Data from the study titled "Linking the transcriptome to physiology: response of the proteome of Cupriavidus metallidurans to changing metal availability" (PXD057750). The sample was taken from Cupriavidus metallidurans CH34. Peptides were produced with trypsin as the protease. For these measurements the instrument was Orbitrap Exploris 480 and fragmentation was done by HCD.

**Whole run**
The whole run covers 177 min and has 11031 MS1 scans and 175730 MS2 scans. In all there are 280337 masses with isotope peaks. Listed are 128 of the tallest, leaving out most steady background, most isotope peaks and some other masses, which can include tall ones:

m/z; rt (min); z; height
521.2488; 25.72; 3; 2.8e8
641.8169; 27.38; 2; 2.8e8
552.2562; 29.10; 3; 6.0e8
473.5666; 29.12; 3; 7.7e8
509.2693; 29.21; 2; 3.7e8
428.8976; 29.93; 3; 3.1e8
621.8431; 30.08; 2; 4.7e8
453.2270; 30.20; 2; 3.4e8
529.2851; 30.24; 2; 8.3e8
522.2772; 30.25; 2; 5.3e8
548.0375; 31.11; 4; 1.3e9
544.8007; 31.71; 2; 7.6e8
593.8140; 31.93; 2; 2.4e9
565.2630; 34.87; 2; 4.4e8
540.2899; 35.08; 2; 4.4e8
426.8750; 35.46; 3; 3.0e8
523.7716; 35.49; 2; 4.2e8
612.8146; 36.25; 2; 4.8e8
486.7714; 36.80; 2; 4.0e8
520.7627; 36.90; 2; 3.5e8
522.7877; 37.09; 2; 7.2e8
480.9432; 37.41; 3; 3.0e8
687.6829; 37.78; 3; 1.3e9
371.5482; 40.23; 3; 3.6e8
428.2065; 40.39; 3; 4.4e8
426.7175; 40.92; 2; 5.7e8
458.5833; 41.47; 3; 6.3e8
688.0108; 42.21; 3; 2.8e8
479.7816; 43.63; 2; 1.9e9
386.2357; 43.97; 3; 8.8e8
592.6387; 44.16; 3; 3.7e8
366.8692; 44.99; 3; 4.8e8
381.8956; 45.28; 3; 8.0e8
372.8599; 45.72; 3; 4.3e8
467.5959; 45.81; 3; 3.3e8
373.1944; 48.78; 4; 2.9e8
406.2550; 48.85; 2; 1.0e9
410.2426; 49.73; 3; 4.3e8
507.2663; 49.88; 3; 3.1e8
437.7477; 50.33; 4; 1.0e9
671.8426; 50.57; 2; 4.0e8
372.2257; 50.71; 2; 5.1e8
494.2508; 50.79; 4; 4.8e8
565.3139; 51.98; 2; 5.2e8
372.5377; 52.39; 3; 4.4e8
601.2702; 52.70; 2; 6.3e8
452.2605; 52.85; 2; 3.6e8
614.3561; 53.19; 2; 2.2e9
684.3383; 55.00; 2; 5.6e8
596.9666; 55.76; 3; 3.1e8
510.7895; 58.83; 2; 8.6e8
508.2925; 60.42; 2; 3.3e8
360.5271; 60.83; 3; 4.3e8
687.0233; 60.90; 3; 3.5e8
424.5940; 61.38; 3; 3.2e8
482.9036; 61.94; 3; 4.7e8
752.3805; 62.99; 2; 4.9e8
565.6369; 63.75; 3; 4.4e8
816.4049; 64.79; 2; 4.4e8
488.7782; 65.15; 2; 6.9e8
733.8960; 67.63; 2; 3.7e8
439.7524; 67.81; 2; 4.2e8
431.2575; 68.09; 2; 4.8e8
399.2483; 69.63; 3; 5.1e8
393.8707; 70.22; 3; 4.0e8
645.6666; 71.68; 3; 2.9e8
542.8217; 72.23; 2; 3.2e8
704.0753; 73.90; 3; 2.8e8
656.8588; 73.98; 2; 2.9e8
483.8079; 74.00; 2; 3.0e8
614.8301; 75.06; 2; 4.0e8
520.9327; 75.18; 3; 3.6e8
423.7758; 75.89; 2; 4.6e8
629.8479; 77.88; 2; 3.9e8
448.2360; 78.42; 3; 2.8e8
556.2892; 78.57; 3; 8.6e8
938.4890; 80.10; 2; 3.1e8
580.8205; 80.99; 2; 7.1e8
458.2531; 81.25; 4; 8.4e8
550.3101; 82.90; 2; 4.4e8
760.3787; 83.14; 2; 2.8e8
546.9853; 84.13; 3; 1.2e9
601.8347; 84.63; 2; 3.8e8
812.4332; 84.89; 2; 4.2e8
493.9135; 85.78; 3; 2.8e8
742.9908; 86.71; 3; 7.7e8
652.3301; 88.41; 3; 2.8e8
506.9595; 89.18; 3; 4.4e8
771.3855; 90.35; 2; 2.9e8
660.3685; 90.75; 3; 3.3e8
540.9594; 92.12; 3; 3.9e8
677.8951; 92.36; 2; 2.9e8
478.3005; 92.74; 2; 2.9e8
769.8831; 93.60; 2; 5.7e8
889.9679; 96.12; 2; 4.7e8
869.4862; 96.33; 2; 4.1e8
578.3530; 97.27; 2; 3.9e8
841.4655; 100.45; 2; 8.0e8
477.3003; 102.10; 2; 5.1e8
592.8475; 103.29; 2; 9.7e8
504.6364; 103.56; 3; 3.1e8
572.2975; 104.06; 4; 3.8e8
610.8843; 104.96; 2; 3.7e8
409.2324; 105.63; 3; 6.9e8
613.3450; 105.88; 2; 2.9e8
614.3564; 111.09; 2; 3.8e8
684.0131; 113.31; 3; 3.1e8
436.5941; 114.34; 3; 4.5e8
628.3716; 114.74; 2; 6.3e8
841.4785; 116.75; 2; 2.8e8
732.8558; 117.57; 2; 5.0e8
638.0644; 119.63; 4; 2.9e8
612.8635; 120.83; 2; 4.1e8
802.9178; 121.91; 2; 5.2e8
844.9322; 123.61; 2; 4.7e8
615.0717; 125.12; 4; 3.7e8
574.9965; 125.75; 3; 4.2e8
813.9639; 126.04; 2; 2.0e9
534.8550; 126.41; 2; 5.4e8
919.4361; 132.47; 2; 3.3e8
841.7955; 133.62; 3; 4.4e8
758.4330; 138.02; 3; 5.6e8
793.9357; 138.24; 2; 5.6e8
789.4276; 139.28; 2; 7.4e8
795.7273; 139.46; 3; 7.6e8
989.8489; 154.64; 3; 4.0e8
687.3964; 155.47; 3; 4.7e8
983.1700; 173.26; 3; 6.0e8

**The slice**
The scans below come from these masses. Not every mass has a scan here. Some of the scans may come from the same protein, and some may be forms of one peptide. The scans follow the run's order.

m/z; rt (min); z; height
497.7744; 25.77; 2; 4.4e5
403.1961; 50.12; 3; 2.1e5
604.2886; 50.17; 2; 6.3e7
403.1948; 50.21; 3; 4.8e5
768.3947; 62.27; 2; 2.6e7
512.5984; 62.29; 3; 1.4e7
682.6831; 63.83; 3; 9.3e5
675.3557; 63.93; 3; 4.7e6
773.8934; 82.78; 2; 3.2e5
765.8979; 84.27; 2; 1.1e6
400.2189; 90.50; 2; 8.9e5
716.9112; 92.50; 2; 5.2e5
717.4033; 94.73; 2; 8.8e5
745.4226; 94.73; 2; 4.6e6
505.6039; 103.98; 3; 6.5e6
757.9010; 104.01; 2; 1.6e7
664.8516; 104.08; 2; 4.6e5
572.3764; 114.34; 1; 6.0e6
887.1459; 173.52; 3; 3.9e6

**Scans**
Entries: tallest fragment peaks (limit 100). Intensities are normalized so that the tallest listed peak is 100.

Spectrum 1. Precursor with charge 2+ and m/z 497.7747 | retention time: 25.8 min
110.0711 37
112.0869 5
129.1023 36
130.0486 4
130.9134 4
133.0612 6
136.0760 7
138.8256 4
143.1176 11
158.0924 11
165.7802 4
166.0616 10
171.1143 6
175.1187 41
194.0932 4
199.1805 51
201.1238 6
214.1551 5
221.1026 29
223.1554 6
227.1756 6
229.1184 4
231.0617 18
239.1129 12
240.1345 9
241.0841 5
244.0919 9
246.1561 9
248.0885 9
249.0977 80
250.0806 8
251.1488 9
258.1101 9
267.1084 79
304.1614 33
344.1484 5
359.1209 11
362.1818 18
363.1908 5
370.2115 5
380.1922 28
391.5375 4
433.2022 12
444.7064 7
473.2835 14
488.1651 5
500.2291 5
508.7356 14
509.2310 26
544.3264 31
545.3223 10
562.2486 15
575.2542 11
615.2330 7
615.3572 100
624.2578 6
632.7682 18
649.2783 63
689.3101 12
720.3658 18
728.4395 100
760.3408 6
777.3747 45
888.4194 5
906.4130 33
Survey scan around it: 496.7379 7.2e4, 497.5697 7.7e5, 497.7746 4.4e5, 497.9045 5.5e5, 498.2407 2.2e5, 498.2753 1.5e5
Top candidate: EHLAAGAGIR - 99%
Ions assigned: y1 at 175.1187; y5 at 473.2835; y7 at 615.3572; y8 at 728.4395; b2 at 267.1084; b3 at 380.1922; y1-NH3 at 158.0924; b2-H2O at 249.0977; b3-H2O at 362.1818; a2 at 239.1129; internal GI-CO at 143.1176; internal GI at 171.1143; internal HL-CO at 223.1554; internal HL at 251.1488; immonium H at 110.0711; immonium R-NH3 at 112.0869

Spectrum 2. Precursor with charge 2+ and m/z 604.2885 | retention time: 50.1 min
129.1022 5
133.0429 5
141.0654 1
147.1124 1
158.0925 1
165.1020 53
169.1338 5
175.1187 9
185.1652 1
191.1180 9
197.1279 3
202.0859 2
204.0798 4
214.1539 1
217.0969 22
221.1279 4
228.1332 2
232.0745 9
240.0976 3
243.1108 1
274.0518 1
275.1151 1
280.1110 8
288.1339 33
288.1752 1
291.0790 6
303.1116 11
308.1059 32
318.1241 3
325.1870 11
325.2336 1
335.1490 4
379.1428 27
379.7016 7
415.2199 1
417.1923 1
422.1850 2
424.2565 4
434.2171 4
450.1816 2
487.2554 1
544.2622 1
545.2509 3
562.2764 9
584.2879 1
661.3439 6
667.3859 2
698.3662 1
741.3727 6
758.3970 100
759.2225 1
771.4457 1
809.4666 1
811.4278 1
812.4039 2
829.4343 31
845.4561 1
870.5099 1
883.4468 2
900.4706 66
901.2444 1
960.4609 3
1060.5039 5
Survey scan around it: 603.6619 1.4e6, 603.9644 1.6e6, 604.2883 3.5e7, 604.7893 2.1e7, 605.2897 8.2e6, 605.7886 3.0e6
Top candidate: FC[+57.0215]AAPVQVC[+57.0215]R - 99%
Ions assigned: y1 at 175.1187; y2 at 335.1490; y3 at 434.2171; y4 at 562.2764; y5 at 661.3439; y6 at 758.3970; y6++ at 379.7016; y7 at 829.4343; y7++ at 415.2199; y8 at 900.4706; y9 at 1060.5039; b2 at 308.1059; b3 at 379.1428; b4 at 450.1816; y1-NH3 at 158.0925; y2-NH3 at 318.1241; y3-NH3 at 417.1923; y4-H2O at 544.2622; y4-NH3 at 545.2509; y6-NH3 at 741.3727; y7-NH3 at 812.4039; y8-NH3 at 883.4468; a2 at 280.1110; a4 at 422.1850; internal PV-CO at 169.1338; internal PV at 197.1279; internal C[+57.0215]A-CO at 204.0798; internal VQ at 228.1332; internal C[+57.0215]A at 232.0745; internal C[+57.0215]AA at 303.1116; internal PVQ at 325.1870; internal PVQV at 424.2565; internal PVQVC[+57.0215] at 584.2879; immonium C(cam) at 133.0429

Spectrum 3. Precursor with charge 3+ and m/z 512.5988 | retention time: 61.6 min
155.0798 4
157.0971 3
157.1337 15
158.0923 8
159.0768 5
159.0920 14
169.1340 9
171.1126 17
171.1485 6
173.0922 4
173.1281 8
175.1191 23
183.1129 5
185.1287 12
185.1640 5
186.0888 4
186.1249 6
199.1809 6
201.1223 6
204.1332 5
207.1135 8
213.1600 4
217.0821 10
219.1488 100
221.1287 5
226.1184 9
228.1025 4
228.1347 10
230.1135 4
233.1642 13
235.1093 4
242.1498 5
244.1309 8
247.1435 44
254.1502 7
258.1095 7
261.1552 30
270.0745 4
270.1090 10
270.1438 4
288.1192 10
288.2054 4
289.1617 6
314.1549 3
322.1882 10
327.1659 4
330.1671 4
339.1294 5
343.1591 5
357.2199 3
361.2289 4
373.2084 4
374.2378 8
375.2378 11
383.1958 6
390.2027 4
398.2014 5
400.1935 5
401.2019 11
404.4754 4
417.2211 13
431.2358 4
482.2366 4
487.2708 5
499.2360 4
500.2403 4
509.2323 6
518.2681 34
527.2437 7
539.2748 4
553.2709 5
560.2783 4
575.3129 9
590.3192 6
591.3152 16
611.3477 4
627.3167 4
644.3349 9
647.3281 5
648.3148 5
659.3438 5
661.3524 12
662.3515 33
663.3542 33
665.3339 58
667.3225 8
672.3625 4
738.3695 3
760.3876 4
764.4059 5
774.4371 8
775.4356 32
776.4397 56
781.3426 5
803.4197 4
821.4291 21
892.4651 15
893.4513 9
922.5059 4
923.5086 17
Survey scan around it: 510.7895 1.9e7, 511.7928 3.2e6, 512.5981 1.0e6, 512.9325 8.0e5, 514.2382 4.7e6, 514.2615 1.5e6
Top candidate: VAEGSTVAGVFTQNR - 99%
Ions assigned: y1 at 175.1191; y2 at 289.1617; y3 at 417.2211; y4 at 518.2681; y5 at 665.3339; y6 at 764.4059; y7 at 821.4291; y8 at 892.4651; b2 at 171.1126; y1-NH3 at 158.0923; y3-NH3 at 400.1935; y5-H2O at 647.3281; y5-NH3 at 648.3148; y7-H2O at 803.4197; y9-H2O++ at 487.2708; b6-H2O at 527.2437; internal VAG at 228.1347; internal AEG at 258.1095

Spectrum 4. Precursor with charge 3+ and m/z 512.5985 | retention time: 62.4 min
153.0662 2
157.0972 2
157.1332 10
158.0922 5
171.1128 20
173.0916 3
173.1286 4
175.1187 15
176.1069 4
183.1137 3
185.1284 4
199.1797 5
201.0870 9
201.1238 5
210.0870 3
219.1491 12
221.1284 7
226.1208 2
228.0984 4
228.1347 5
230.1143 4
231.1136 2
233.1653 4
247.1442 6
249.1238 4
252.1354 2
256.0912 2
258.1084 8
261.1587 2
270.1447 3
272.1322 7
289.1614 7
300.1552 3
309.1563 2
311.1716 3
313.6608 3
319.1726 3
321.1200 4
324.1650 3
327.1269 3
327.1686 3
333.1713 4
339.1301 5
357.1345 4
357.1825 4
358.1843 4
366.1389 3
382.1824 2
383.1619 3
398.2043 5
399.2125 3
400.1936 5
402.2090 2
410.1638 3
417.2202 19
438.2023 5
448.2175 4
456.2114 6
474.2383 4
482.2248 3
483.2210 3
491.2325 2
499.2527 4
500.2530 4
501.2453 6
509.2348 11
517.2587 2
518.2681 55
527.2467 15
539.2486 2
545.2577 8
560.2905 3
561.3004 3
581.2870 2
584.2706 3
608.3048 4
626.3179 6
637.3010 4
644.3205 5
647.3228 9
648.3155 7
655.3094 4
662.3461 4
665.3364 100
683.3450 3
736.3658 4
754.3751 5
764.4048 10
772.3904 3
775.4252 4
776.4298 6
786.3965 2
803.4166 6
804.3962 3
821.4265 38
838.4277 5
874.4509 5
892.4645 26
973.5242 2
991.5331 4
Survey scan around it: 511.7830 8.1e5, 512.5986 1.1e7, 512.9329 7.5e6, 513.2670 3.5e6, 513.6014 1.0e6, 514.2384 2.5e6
Same precursor as scan 3. Recurring here: scan 3's y1, y2, y3, y4, y5, y6, y7 and y8.
Top candidate: VAEGSTVAGVFTQNR - 99%
Ions assigned: y1 at 175.1187; y2 at 289.1614; y3 at 417.2202; y4 at 518.2681; y5 at 665.3364; y5++ at 333.1713; y6 at 764.4048; y7 at 821.4265; y8 at 892.4645; y9 at 991.5331; y13++ at 683.3450; b2 at 171.1128; b3 at 300.1552; b6 at 545.2577; b7 at 644.3205; b9 at 772.3904; y1-NH3 at 158.0922; y2-NH3 at 272.1322; y3-H2O at 399.2125; y3-NH3 at 400.1936; y4-H2O at 500.2530; y4-NH3 at 501.2453; y5-H2O at 647.3228; y5-NH3 at 648.3155; y5-H2O++ at 324.1650; y7-H2O at 803.4166; y7-NH3 at 804.3962; y7-H2O++ at 402.2090; y8-H2O at 874.4509; y9-H2O at 973.5242; b6-H2O at 527.2467; b7-H2O at 626.3179; b9-H2O at 754.3751; a6 at 517.2587; internal GV at 157.0972; internal AE-CO at 173.0916; internal TV-CO at 173.1286; internal TV-H2O at 183.1137; internal AE at 201.0870; internal TV at 201.1238; internal VF-CO at 219.1491; internal FT-CO at 221.1284; internal VAG at 228.1347; internal TQ at 230.1143; internal FT-H2O at 231.1136; internal VF at 247.1442; internal FT at 249.1238; internal AEG at 258.1084

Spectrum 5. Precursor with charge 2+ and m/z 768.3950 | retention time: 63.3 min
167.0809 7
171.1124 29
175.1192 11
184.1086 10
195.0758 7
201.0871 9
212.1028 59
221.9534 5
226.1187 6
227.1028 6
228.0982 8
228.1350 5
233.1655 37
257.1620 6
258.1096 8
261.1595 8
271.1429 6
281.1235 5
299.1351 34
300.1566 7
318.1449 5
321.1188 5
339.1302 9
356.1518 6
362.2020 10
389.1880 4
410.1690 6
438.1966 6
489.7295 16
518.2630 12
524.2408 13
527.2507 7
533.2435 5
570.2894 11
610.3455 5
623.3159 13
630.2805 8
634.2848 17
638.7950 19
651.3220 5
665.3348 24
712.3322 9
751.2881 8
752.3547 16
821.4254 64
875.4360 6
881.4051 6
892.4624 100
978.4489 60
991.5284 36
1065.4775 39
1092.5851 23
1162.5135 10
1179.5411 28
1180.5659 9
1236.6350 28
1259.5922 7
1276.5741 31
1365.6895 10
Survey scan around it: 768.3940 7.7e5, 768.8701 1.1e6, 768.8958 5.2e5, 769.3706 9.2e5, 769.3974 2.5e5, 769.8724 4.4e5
Same neutral mass as scan 3, at another charge, but 2 min later. The peaks in common include that scan's b2, y1, y4, y5, y7 and y8.
Top candidate: VAEGSTVAGVFTQNR - 99%
Ions assigned: y1 at 175.1192; y4 at 518.2630; y5 at 665.3348; y7 at 821.4254; y8 at 892.4624; y9 at 991.5284; y10 at 1092.5851; y12 at 1236.6350; y13 at 1365.6895; b2 at 171.1124; b3 at 300.1566; y8-NH3 at 875.4360; b6-H2O at 527.2507; internal VAG at 228.1350; internal AEG at 258.1096
Looks chimeric with: IFPNSPEENFSQK, charge 2, m/z 768.87; its peaks: b2 at 261.1595; y3 at 362.2020; y5 at 623.3159; y6 at 752.3547; y7 at 881.4051; y8 at 978.4489; y9 at 1065.4775; y11 at 1276.5741

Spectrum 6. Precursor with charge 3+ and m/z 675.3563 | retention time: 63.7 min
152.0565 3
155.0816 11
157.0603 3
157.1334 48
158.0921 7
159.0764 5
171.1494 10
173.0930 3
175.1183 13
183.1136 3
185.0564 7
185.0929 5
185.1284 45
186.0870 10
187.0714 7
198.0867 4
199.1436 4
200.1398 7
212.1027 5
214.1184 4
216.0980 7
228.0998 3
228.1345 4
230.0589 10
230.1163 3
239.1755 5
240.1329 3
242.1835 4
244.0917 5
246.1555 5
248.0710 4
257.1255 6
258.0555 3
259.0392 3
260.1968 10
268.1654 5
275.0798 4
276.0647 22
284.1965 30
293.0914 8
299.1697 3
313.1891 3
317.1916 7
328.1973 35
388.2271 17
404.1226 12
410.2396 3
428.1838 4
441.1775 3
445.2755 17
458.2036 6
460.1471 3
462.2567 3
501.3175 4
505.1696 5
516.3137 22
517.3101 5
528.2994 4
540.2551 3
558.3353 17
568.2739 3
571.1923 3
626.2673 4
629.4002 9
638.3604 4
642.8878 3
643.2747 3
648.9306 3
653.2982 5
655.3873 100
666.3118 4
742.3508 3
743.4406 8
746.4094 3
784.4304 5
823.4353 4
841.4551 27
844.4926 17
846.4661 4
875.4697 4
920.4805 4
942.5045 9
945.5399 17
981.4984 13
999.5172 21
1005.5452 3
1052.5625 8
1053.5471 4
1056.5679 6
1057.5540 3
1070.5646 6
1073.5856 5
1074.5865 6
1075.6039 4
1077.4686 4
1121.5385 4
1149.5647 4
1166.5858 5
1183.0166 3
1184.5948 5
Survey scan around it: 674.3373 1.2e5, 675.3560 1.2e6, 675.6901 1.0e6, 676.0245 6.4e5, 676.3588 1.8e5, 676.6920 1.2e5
Top candidate: AIVVNTGNANAGTGEPGLAAAR - 99%
Ions assigned: y1 at 175.1183; y2 at 246.1555; y3 at 317.1916; y4 at 388.2271; y5 at 501.3175; y6 at 558.3353; y7++ at 328.1973; y8 at 784.4304; y9 at 841.4551; y10 at 942.5045; y11 at 999.5172; y12 at 1070.5646; y13 at 1184.5948; y20++ at 920.4805; b2 at 185.1284; b3 at 284.1965; b7 at 655.3873; y1-NH3 at 158.0921; y11-H2O at 981.4984; y12-H2O at 1052.5625; y12-NH3 at 1053.5471; b7-NH3 at 638.3604; b9-NH3 at 823.4353; b13-NH3 at 1166.5858; a2 at 157.1334; internal PG at 155.0816; internal TG at 159.0764; internal VV-CO at 171.1494; internal NA at 186.0870; internal GE at 187.0714; internal NT-H2O at 198.0867; internal VV at 199.1436; internal VN at 214.1184; internal NT at 216.0980; internal ANA at 257.1255; internal PGL at 268.1654; internal VVN at 313.1891; internal PGLAA at 410.2396

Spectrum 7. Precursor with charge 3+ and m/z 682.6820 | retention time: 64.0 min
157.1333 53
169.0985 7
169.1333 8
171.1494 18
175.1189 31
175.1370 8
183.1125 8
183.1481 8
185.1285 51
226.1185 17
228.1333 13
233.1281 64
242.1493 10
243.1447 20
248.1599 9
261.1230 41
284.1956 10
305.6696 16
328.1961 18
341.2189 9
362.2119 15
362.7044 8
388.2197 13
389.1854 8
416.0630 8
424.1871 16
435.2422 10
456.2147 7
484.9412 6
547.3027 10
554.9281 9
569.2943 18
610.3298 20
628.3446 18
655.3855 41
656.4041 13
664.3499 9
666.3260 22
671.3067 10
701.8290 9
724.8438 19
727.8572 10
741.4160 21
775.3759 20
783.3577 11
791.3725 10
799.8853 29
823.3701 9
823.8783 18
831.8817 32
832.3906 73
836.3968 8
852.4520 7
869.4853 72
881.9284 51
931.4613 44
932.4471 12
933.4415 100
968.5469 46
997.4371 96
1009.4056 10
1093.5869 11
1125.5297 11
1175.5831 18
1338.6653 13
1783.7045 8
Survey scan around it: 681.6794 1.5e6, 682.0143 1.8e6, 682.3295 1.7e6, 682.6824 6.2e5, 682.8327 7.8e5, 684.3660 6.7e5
Top candidate: AIVVNTGNANAGTGEPGLAAAR + a sodium ion in place of a proton (+21.982 Da) (site open) - 40%
Ions assigned: y1 at 175.1189; y7++ at 328.1961; y16++ at 724.8438; y17++ at 775.3759; y18++ at 832.3906; y19++ at 881.9284; y20++ at 931.4613; b2 at 185.1285; b3 at 284.1956; b7 at 655.3855; y18-H2O++ at 823.3701; y18-NH3++ at 823.8783; a2 at 157.1333; internal GLA at 242.1493

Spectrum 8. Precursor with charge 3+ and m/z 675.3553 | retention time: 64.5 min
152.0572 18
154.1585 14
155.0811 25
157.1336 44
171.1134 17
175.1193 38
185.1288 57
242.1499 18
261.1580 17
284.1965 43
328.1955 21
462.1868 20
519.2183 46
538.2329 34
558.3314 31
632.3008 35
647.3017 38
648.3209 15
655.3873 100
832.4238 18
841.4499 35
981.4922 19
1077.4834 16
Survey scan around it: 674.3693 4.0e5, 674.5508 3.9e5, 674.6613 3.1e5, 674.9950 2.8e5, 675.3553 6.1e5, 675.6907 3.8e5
The same precursor as scan 6. Shared peaks include that scan's b2, b3, b7, y1, y6, y7++ and y9.
Top candidate: AIVVNTGNANAGTGEPGLAAAR - 90%
Ions assigned: y1 at 175.1193; y6 at 558.3314; y7++ at 328.1955; y9 at 841.4499; b2 at 185.1288; b3 at 284.1965; b7 at 655.3873; y11-H2O at 981.4922; a2 at 157.1336; internal PG at 155.0811; internal GL at 171.1134; internal GLA at 242.1499

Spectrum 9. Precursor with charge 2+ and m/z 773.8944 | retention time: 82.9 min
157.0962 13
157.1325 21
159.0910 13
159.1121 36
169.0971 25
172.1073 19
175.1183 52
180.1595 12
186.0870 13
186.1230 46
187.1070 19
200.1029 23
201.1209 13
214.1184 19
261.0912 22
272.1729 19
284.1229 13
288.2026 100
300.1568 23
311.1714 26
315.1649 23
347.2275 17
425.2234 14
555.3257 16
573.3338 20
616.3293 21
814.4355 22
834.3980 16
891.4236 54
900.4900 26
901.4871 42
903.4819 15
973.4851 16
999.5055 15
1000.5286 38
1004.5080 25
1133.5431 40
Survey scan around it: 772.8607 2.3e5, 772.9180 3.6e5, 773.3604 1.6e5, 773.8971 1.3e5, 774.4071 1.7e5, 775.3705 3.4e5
Top candidate: SVAGVELGW[+31.9898]AEAGIR - 90%
Ions assigned: y1 at 175.1183; y2 at 288.2026; y6 at 616.3293; y7 at 834.3980; y8 at 891.4236; y9 at 1004.5080; y10 at 1133.5431; b2 at 187.1070; b4 at 315.1649; b2-H2O at 169.0971; a2 at 159.1121; internal GV at 157.0962; immonium W at 159.0910

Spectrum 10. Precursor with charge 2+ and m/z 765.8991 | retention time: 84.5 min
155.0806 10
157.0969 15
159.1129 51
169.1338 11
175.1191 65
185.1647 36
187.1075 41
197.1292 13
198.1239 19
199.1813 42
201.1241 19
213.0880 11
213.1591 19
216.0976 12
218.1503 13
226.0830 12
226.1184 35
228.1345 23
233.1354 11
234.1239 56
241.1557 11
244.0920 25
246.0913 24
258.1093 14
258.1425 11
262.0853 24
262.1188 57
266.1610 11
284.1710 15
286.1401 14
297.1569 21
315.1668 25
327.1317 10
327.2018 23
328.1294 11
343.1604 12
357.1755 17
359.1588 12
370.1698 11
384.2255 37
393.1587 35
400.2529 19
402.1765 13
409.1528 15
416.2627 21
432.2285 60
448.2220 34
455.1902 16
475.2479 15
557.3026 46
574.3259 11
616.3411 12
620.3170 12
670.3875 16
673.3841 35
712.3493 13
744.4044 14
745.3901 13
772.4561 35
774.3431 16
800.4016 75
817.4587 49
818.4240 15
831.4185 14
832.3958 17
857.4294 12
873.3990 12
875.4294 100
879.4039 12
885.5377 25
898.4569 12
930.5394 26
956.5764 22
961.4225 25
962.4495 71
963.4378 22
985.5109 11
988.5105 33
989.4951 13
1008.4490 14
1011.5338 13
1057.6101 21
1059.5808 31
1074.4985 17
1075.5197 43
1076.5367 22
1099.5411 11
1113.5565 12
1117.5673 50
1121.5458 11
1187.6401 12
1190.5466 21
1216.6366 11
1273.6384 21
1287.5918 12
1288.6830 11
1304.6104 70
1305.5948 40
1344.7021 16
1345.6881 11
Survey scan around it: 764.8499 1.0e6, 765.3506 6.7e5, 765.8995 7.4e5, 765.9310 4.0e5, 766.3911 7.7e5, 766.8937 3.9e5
Relative to scan 9, this peptide measures about 15.99 Da lighter. Shared peaks include scan 9's b2, b4, y1 and y6. Moved by the same mass: that scan's y7 to 818.4240, y8 to 875.4294, y9 to 988.5105, y10 to 1117.5673.
Top candidate: SVAGVELGW[+15.9949]AEAGIR - 90%
Ions assigned: y1 at 175.1191; y4 at 416.2627; y6 at 616.3411; y7 at 818.4240; y8 at 875.4294; y9 at 988.5105; y10 at 1117.5673; y11 at 1216.6366; y12 at 1273.6384; y13 at 1344.7021; b2 at 187.1075; b3 at 258.1425; b4 at 315.1668; y7-H2O at 800.4016; y8-H2O at 857.4294; y10-H2O at 1099.5411; b4-H2O at 297.1569; a2 at 159.1129; internal VAG at 228.1345; internal EAG at 258.1093; internal GVE at 286.1401; internal VAGV at 327.2018; internal AGVE at 357.1755

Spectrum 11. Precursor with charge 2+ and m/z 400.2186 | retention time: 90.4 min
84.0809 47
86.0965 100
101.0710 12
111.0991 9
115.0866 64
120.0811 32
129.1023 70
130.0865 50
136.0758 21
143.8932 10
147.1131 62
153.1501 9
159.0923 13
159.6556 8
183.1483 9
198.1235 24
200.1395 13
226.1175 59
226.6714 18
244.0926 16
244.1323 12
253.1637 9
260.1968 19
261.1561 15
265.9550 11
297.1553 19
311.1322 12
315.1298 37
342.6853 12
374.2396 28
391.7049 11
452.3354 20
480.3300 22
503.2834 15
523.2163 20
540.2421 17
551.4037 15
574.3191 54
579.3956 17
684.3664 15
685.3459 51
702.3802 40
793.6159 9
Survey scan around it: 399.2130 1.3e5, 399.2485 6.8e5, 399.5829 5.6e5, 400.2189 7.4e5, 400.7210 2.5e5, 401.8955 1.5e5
Top candidate: PQAENLK - 99%
Ions assigned: y1 at 147.1131; y2 at 260.1968; y3 at 374.2396; y4 at 503.2834; y5 at 574.3191; y6 at 702.3802; b2 at 226.1175; b3 at 297.1553; b5 at 540.2421; y1-H2O at 129.1023; y1-NH3 at 130.0865; y6-H2O at 684.3664; y6-NH3 at 685.3459; y6-H2O++ at 342.6853; b5-NH3 at 523.2163; a2 at 198.1235; prec-NH3++ at 391.7049; internal EN at 244.0926; internal AEN at 315.1298; immonium K-NH3 at 84.0809; immonium L/I at 86.0965; immonium Q at 101.0710

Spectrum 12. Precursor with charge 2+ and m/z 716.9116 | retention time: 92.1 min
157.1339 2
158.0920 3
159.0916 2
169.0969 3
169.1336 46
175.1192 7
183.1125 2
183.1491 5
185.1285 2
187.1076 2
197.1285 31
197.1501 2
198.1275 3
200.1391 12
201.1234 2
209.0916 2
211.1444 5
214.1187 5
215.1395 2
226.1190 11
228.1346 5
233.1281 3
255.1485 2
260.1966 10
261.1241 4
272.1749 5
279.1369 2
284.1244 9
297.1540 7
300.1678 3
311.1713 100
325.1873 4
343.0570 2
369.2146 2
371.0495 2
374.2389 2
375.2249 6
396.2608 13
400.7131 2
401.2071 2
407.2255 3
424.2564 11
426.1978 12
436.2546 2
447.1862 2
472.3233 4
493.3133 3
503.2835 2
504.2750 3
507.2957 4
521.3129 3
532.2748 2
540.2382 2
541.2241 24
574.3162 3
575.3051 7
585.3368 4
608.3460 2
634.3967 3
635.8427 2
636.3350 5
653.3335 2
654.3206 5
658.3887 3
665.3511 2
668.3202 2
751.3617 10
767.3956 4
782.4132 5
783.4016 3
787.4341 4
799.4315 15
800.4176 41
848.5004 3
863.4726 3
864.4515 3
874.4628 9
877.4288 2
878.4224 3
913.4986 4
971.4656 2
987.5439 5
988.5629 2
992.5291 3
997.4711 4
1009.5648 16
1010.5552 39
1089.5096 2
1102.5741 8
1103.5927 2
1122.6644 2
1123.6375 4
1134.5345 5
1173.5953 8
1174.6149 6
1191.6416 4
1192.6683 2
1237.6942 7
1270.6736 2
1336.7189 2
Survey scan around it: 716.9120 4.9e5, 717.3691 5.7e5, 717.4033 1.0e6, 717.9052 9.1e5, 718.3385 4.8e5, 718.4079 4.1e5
Compared with scan 11, this peptide measures about 633.39 Da heavier. Recurring here: scan 11's y2, y3, y4 and y5.
Top candidate: PVNLPLPQAENLK - 99%
Ions assigned: y2 at 260.1966; y3 at 374.2389; y4 at 503.2835; y5 at 574.3162; y7 at 799.4315; y9 at 1009.5648; y10 at 1122.6644; b2 at 197.1285; b3 at 311.1713; b4 at 424.2564; b5 at 521.3129; b6 at 634.3967; y7-NH3 at 782.4132; y9-NH3 at 992.5291; b4-NH3 at 407.2255; b5-NH3 at 504.2750; a2 at 169.1336; a4 at 396.2608; a5 at 493.3133; internal PQA at 297.1540; internal NLP at 325.1873; internal PQAE at 426.1978; internal PLPQ at 436.2546; internal PLPQA at 507.2957; internal PQAEN at 540.2382; internal PLPQAE at 636.3350
Looks chimeric with: YPADLSEADLLAR, charge 2, m/z 717.37; its peaks: y1 at 175.1192; b2 at 261.1241; b4 at 447.1862; y4 at 472.3233; y6 at 658.3887; y7 at 787.4341; y8 at 874.4628; y9 at 987.5439; y10 at 1102.5741

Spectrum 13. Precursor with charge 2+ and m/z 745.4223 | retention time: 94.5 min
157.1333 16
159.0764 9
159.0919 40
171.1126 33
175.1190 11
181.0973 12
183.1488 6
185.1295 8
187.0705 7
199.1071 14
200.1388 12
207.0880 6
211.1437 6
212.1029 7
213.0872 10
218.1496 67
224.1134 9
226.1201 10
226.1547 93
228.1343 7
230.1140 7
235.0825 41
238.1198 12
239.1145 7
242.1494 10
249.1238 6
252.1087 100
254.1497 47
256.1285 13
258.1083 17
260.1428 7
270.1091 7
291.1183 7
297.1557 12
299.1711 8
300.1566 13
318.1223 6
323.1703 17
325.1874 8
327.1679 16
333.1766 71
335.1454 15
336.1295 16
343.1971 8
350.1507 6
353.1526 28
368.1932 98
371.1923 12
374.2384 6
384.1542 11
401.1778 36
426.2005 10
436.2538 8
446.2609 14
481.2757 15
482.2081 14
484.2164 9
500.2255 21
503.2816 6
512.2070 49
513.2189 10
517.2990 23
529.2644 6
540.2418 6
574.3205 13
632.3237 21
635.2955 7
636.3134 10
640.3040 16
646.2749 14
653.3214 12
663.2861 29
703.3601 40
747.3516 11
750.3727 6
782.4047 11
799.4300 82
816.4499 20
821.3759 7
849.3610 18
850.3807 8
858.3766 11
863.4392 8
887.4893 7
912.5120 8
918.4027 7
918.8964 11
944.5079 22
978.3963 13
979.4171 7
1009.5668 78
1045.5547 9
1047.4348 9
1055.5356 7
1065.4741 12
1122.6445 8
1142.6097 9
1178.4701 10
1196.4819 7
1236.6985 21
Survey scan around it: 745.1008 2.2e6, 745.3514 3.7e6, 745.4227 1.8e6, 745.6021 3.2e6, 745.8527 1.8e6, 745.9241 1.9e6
Against scan 12, this peptide measures about 57.02 Da heavier. Recurring here: scan 12's y3, y4, y5, y7, y9 and y10. Moved by the same mass: that scan's b2 to 254.1497, b3 to 368.1932, b4 to 481.2757.
Top candidate: [+57.0215]-PVNLPLPQAENLK - 75%
Ions assigned: y3 at 374.2384; y4 at 503.2816; y5 at 574.3205; y7 at 799.4300; y8 at 912.5120; y9 at 1009.5668; y10 at 1122.6445; y11 at 1236.6985; b2 at 254.1497; b3 at 368.1932; b4 at 481.2757; y7-NH3 at 782.4047; a2 at 226.1547; internal PQA at 297.1557; internal NLP at 325.1874; internal PQAE at 426.2005; internal PLPQ at 436.2538; internal PQAEN at 540.2418; internal PQAENL at 653.3214

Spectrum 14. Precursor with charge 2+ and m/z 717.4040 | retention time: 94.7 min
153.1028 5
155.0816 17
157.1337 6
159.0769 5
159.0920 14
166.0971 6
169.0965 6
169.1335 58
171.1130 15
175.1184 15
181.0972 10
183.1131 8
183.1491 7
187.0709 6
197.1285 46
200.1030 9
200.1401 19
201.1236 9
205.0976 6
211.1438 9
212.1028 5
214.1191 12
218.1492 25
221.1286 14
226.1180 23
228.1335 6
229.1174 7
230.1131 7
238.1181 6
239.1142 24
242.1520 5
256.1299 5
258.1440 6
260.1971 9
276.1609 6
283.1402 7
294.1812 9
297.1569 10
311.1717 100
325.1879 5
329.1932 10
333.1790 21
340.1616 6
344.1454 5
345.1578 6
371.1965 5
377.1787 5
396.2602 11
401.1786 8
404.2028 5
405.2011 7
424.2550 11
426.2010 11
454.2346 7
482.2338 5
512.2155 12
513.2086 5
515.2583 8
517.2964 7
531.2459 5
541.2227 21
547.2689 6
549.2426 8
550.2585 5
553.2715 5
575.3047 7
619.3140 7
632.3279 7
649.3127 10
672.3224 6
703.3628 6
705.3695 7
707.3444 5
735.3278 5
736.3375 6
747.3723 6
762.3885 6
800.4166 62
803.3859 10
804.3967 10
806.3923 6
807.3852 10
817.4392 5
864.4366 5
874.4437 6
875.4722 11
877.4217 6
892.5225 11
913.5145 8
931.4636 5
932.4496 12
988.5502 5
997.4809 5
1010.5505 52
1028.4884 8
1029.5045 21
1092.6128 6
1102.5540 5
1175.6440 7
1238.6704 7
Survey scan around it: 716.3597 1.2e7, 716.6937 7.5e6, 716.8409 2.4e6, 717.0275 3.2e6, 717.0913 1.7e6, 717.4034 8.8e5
Compared with scan 12, the neutral mass is about 0.98 Da heavier. The peaks in common include scan 12's b2, b3, b4 and y2. Shifted by that mass: that scan's y5 to 575.3047, y7 to 800.4166, y9 to 1010.5505.
Top candidate: PVNLPLPQAEN[+0.9840]LK - 90%
Ions assigned: y2 at 260.1971; y5 at 575.3047; y6 at 703.3628; y7 at 800.4166; y9 at 1010.5505; b2 at 197.1285; b3 at 311.1717; b4 at 424.2550; a2 at 169.1335; a4 at 396.2602; internal PQA at 297.1569; internal NLP at 325.1879; internal PQAE at 426.2010; internal PQAEN[+0.9840] at 541.2227

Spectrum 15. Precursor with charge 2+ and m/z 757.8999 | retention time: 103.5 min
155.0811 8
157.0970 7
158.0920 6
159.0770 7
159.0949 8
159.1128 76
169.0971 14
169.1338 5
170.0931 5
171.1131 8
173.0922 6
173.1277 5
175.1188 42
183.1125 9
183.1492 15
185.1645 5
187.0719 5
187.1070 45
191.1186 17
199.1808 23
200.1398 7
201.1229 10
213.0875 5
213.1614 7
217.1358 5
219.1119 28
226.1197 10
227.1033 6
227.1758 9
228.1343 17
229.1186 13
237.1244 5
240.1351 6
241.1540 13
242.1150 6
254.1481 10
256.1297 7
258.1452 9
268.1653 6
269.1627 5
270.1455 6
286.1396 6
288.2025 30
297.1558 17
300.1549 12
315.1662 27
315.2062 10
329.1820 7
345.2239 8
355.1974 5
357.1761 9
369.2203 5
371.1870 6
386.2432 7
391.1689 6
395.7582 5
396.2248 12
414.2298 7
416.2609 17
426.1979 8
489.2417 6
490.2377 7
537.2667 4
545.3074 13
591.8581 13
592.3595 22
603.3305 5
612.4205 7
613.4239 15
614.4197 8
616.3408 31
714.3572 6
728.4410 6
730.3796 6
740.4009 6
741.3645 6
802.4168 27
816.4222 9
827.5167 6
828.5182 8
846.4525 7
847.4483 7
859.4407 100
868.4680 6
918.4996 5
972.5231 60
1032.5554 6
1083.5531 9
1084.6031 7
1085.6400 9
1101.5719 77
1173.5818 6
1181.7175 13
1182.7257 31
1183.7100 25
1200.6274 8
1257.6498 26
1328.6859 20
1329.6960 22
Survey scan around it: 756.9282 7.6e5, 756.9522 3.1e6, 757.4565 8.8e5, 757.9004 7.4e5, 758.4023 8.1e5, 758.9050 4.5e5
Against scan 10, the neutral mass is about 16.00 Da lighter. The peaks in common include scan 10's b2, b3, b4, y1, y4 and y6. Shifted by that mass: that scan's y7 to 802.4168, y8 to 859.4407, y9 to 972.5231, y10 to 1101.5719, y11 to 1200.6274.
Top candidate: SVAGVELGWAEAGIR - 99%
Ions assigned: y1 at 175.1188; y2 at 288.2025; y3 at 345.2239; y4 at 416.2609; y5 at 545.3074; y6 at 616.3408; y7 at 802.4168; y8 at 859.4407; y9 at 972.5231; y10 at 1101.5719; y11 at 1200.6274; y12 at 1257.6498; y13 at 1328.6859; b2 at 187.1070; b3 at 258.1452; b4 at 315.1662; b5 at 414.2298; y1-NH3 at 158.0920; y10-H2O at 1083.5531; b2-H2O at 169.0971; b3-H2O at 240.1351; b4-H2O at 297.1558; b5-H2O at 396.2248; a2 at 159.1128; internal GV at 157.0970; internal VA at 171.1131; internal VE-CO at 201.1229; internal VAG at 228.1343; internal VE at 229.1186; internal GVE at 286.1396; internal ELG at 300.1549; internal AGVE at 357.1761; y13 iso1 at 1329.6960

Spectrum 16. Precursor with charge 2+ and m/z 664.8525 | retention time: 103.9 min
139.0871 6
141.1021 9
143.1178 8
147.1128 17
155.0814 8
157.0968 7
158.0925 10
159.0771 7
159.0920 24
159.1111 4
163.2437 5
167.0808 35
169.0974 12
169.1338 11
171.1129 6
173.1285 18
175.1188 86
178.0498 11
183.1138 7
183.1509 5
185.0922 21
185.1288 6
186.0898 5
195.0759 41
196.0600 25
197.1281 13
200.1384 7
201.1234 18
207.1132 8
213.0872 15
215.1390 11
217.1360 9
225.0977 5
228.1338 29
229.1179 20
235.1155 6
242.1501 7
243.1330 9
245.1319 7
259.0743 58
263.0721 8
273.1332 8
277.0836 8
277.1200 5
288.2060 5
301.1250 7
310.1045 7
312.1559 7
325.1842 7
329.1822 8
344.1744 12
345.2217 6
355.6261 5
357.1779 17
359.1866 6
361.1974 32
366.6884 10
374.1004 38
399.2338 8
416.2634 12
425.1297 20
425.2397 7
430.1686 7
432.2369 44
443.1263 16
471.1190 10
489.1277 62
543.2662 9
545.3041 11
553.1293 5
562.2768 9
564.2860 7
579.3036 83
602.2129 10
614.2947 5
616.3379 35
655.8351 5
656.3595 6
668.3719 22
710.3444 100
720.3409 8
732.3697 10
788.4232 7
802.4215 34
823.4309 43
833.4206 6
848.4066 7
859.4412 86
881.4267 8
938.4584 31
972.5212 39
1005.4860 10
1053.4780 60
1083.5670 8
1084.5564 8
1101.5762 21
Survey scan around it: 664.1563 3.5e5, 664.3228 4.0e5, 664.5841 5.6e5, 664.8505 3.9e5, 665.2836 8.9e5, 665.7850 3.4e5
Against scan 15, the neutral mass is about 186.09 Da lighter. The peaks in common include scan 15's y3, y4, y5, y6, y7, y8, y9 and y10. Moved by the same mass: that scan's b5 to 228.1338 (b3 here).
Top candidate: AGVELGWAEAGIR - 99%
Ions assigned: y1 at 175.1188; y2 at 288.2060; y3 at 345.2217; y4 at 416.2634; y5 at 545.3041; y6 at 616.3379; y7 at 802.4215; y8 at 859.4412; y9 at 972.5212; y10 at 1101.5762; b3 at 228.1338; b4 at 357.1779; y1-NH3 at 158.0925; y4-NH3 at 399.2338; y10-H2O at 1083.5670; y10-NH3 at 1084.5564; a3 at 200.1384; a4 at 329.1822; prec-H2O++ at 655.8351; internal AGI at 242.1501; immonium W at 159.0920

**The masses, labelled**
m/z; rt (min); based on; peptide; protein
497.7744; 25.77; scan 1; EHLAAGAGIR; argJ
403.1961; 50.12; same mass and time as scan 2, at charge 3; FC[+57.0215]AAPVQVC[+57.0215]R; argJ
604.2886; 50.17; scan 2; FC[+57.0215]AAPVQVC[+57.0215]R; argJ
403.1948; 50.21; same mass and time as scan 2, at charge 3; FC[+57.0215]AAPVQVC[+57.0215]R; argJ
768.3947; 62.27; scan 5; VAEGSTVAGVFTQNR; argJ
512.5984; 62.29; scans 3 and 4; VAEGSTVAGVFTQNR; argJ
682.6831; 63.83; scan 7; AIVVNTGNANAGTGEPGLAAAR plus a sodium ion in place of a proton (+21.982 Da), site not determined (only a guess); argJ, if the peptide is right
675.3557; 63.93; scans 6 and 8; AIVVNTGNANAGTGEPGLAAAR; argJ
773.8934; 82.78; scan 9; SVAGVELGW[+31.9898]AEAGIR; argJ
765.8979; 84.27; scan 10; SVAGVELGW[+15.9949]AEAGIR; argJ
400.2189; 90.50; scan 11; PQAENLK; argJ
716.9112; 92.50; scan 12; PVNLPLPQAENLK; argJ
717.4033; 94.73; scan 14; PVNLPLPQAEN[+0.9840]LK; argJ
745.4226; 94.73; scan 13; [+57.0215]-PVNLPLPQAENLK (uncertain); argJ, if the peptide is right
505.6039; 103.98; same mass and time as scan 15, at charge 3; SVAGVELGWAEAGIR; argJ
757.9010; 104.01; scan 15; SVAGVELGWAEAGIR; argJ
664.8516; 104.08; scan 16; AGVELGWAEAGIR; argJ
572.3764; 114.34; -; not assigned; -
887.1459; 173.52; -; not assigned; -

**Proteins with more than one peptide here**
- Scans 1, 2, 3, 4, 5, 6, 8, 9, 10, 11, 12, 14, 15 and 16: 8 peptides of Arginine biosynthesis bifunctional protein ArgJ (argJ, Q1LIN7). These scans cover residues 2-29 and 41-97 of its 408 residues. Scans 7 and 13 may belong here too.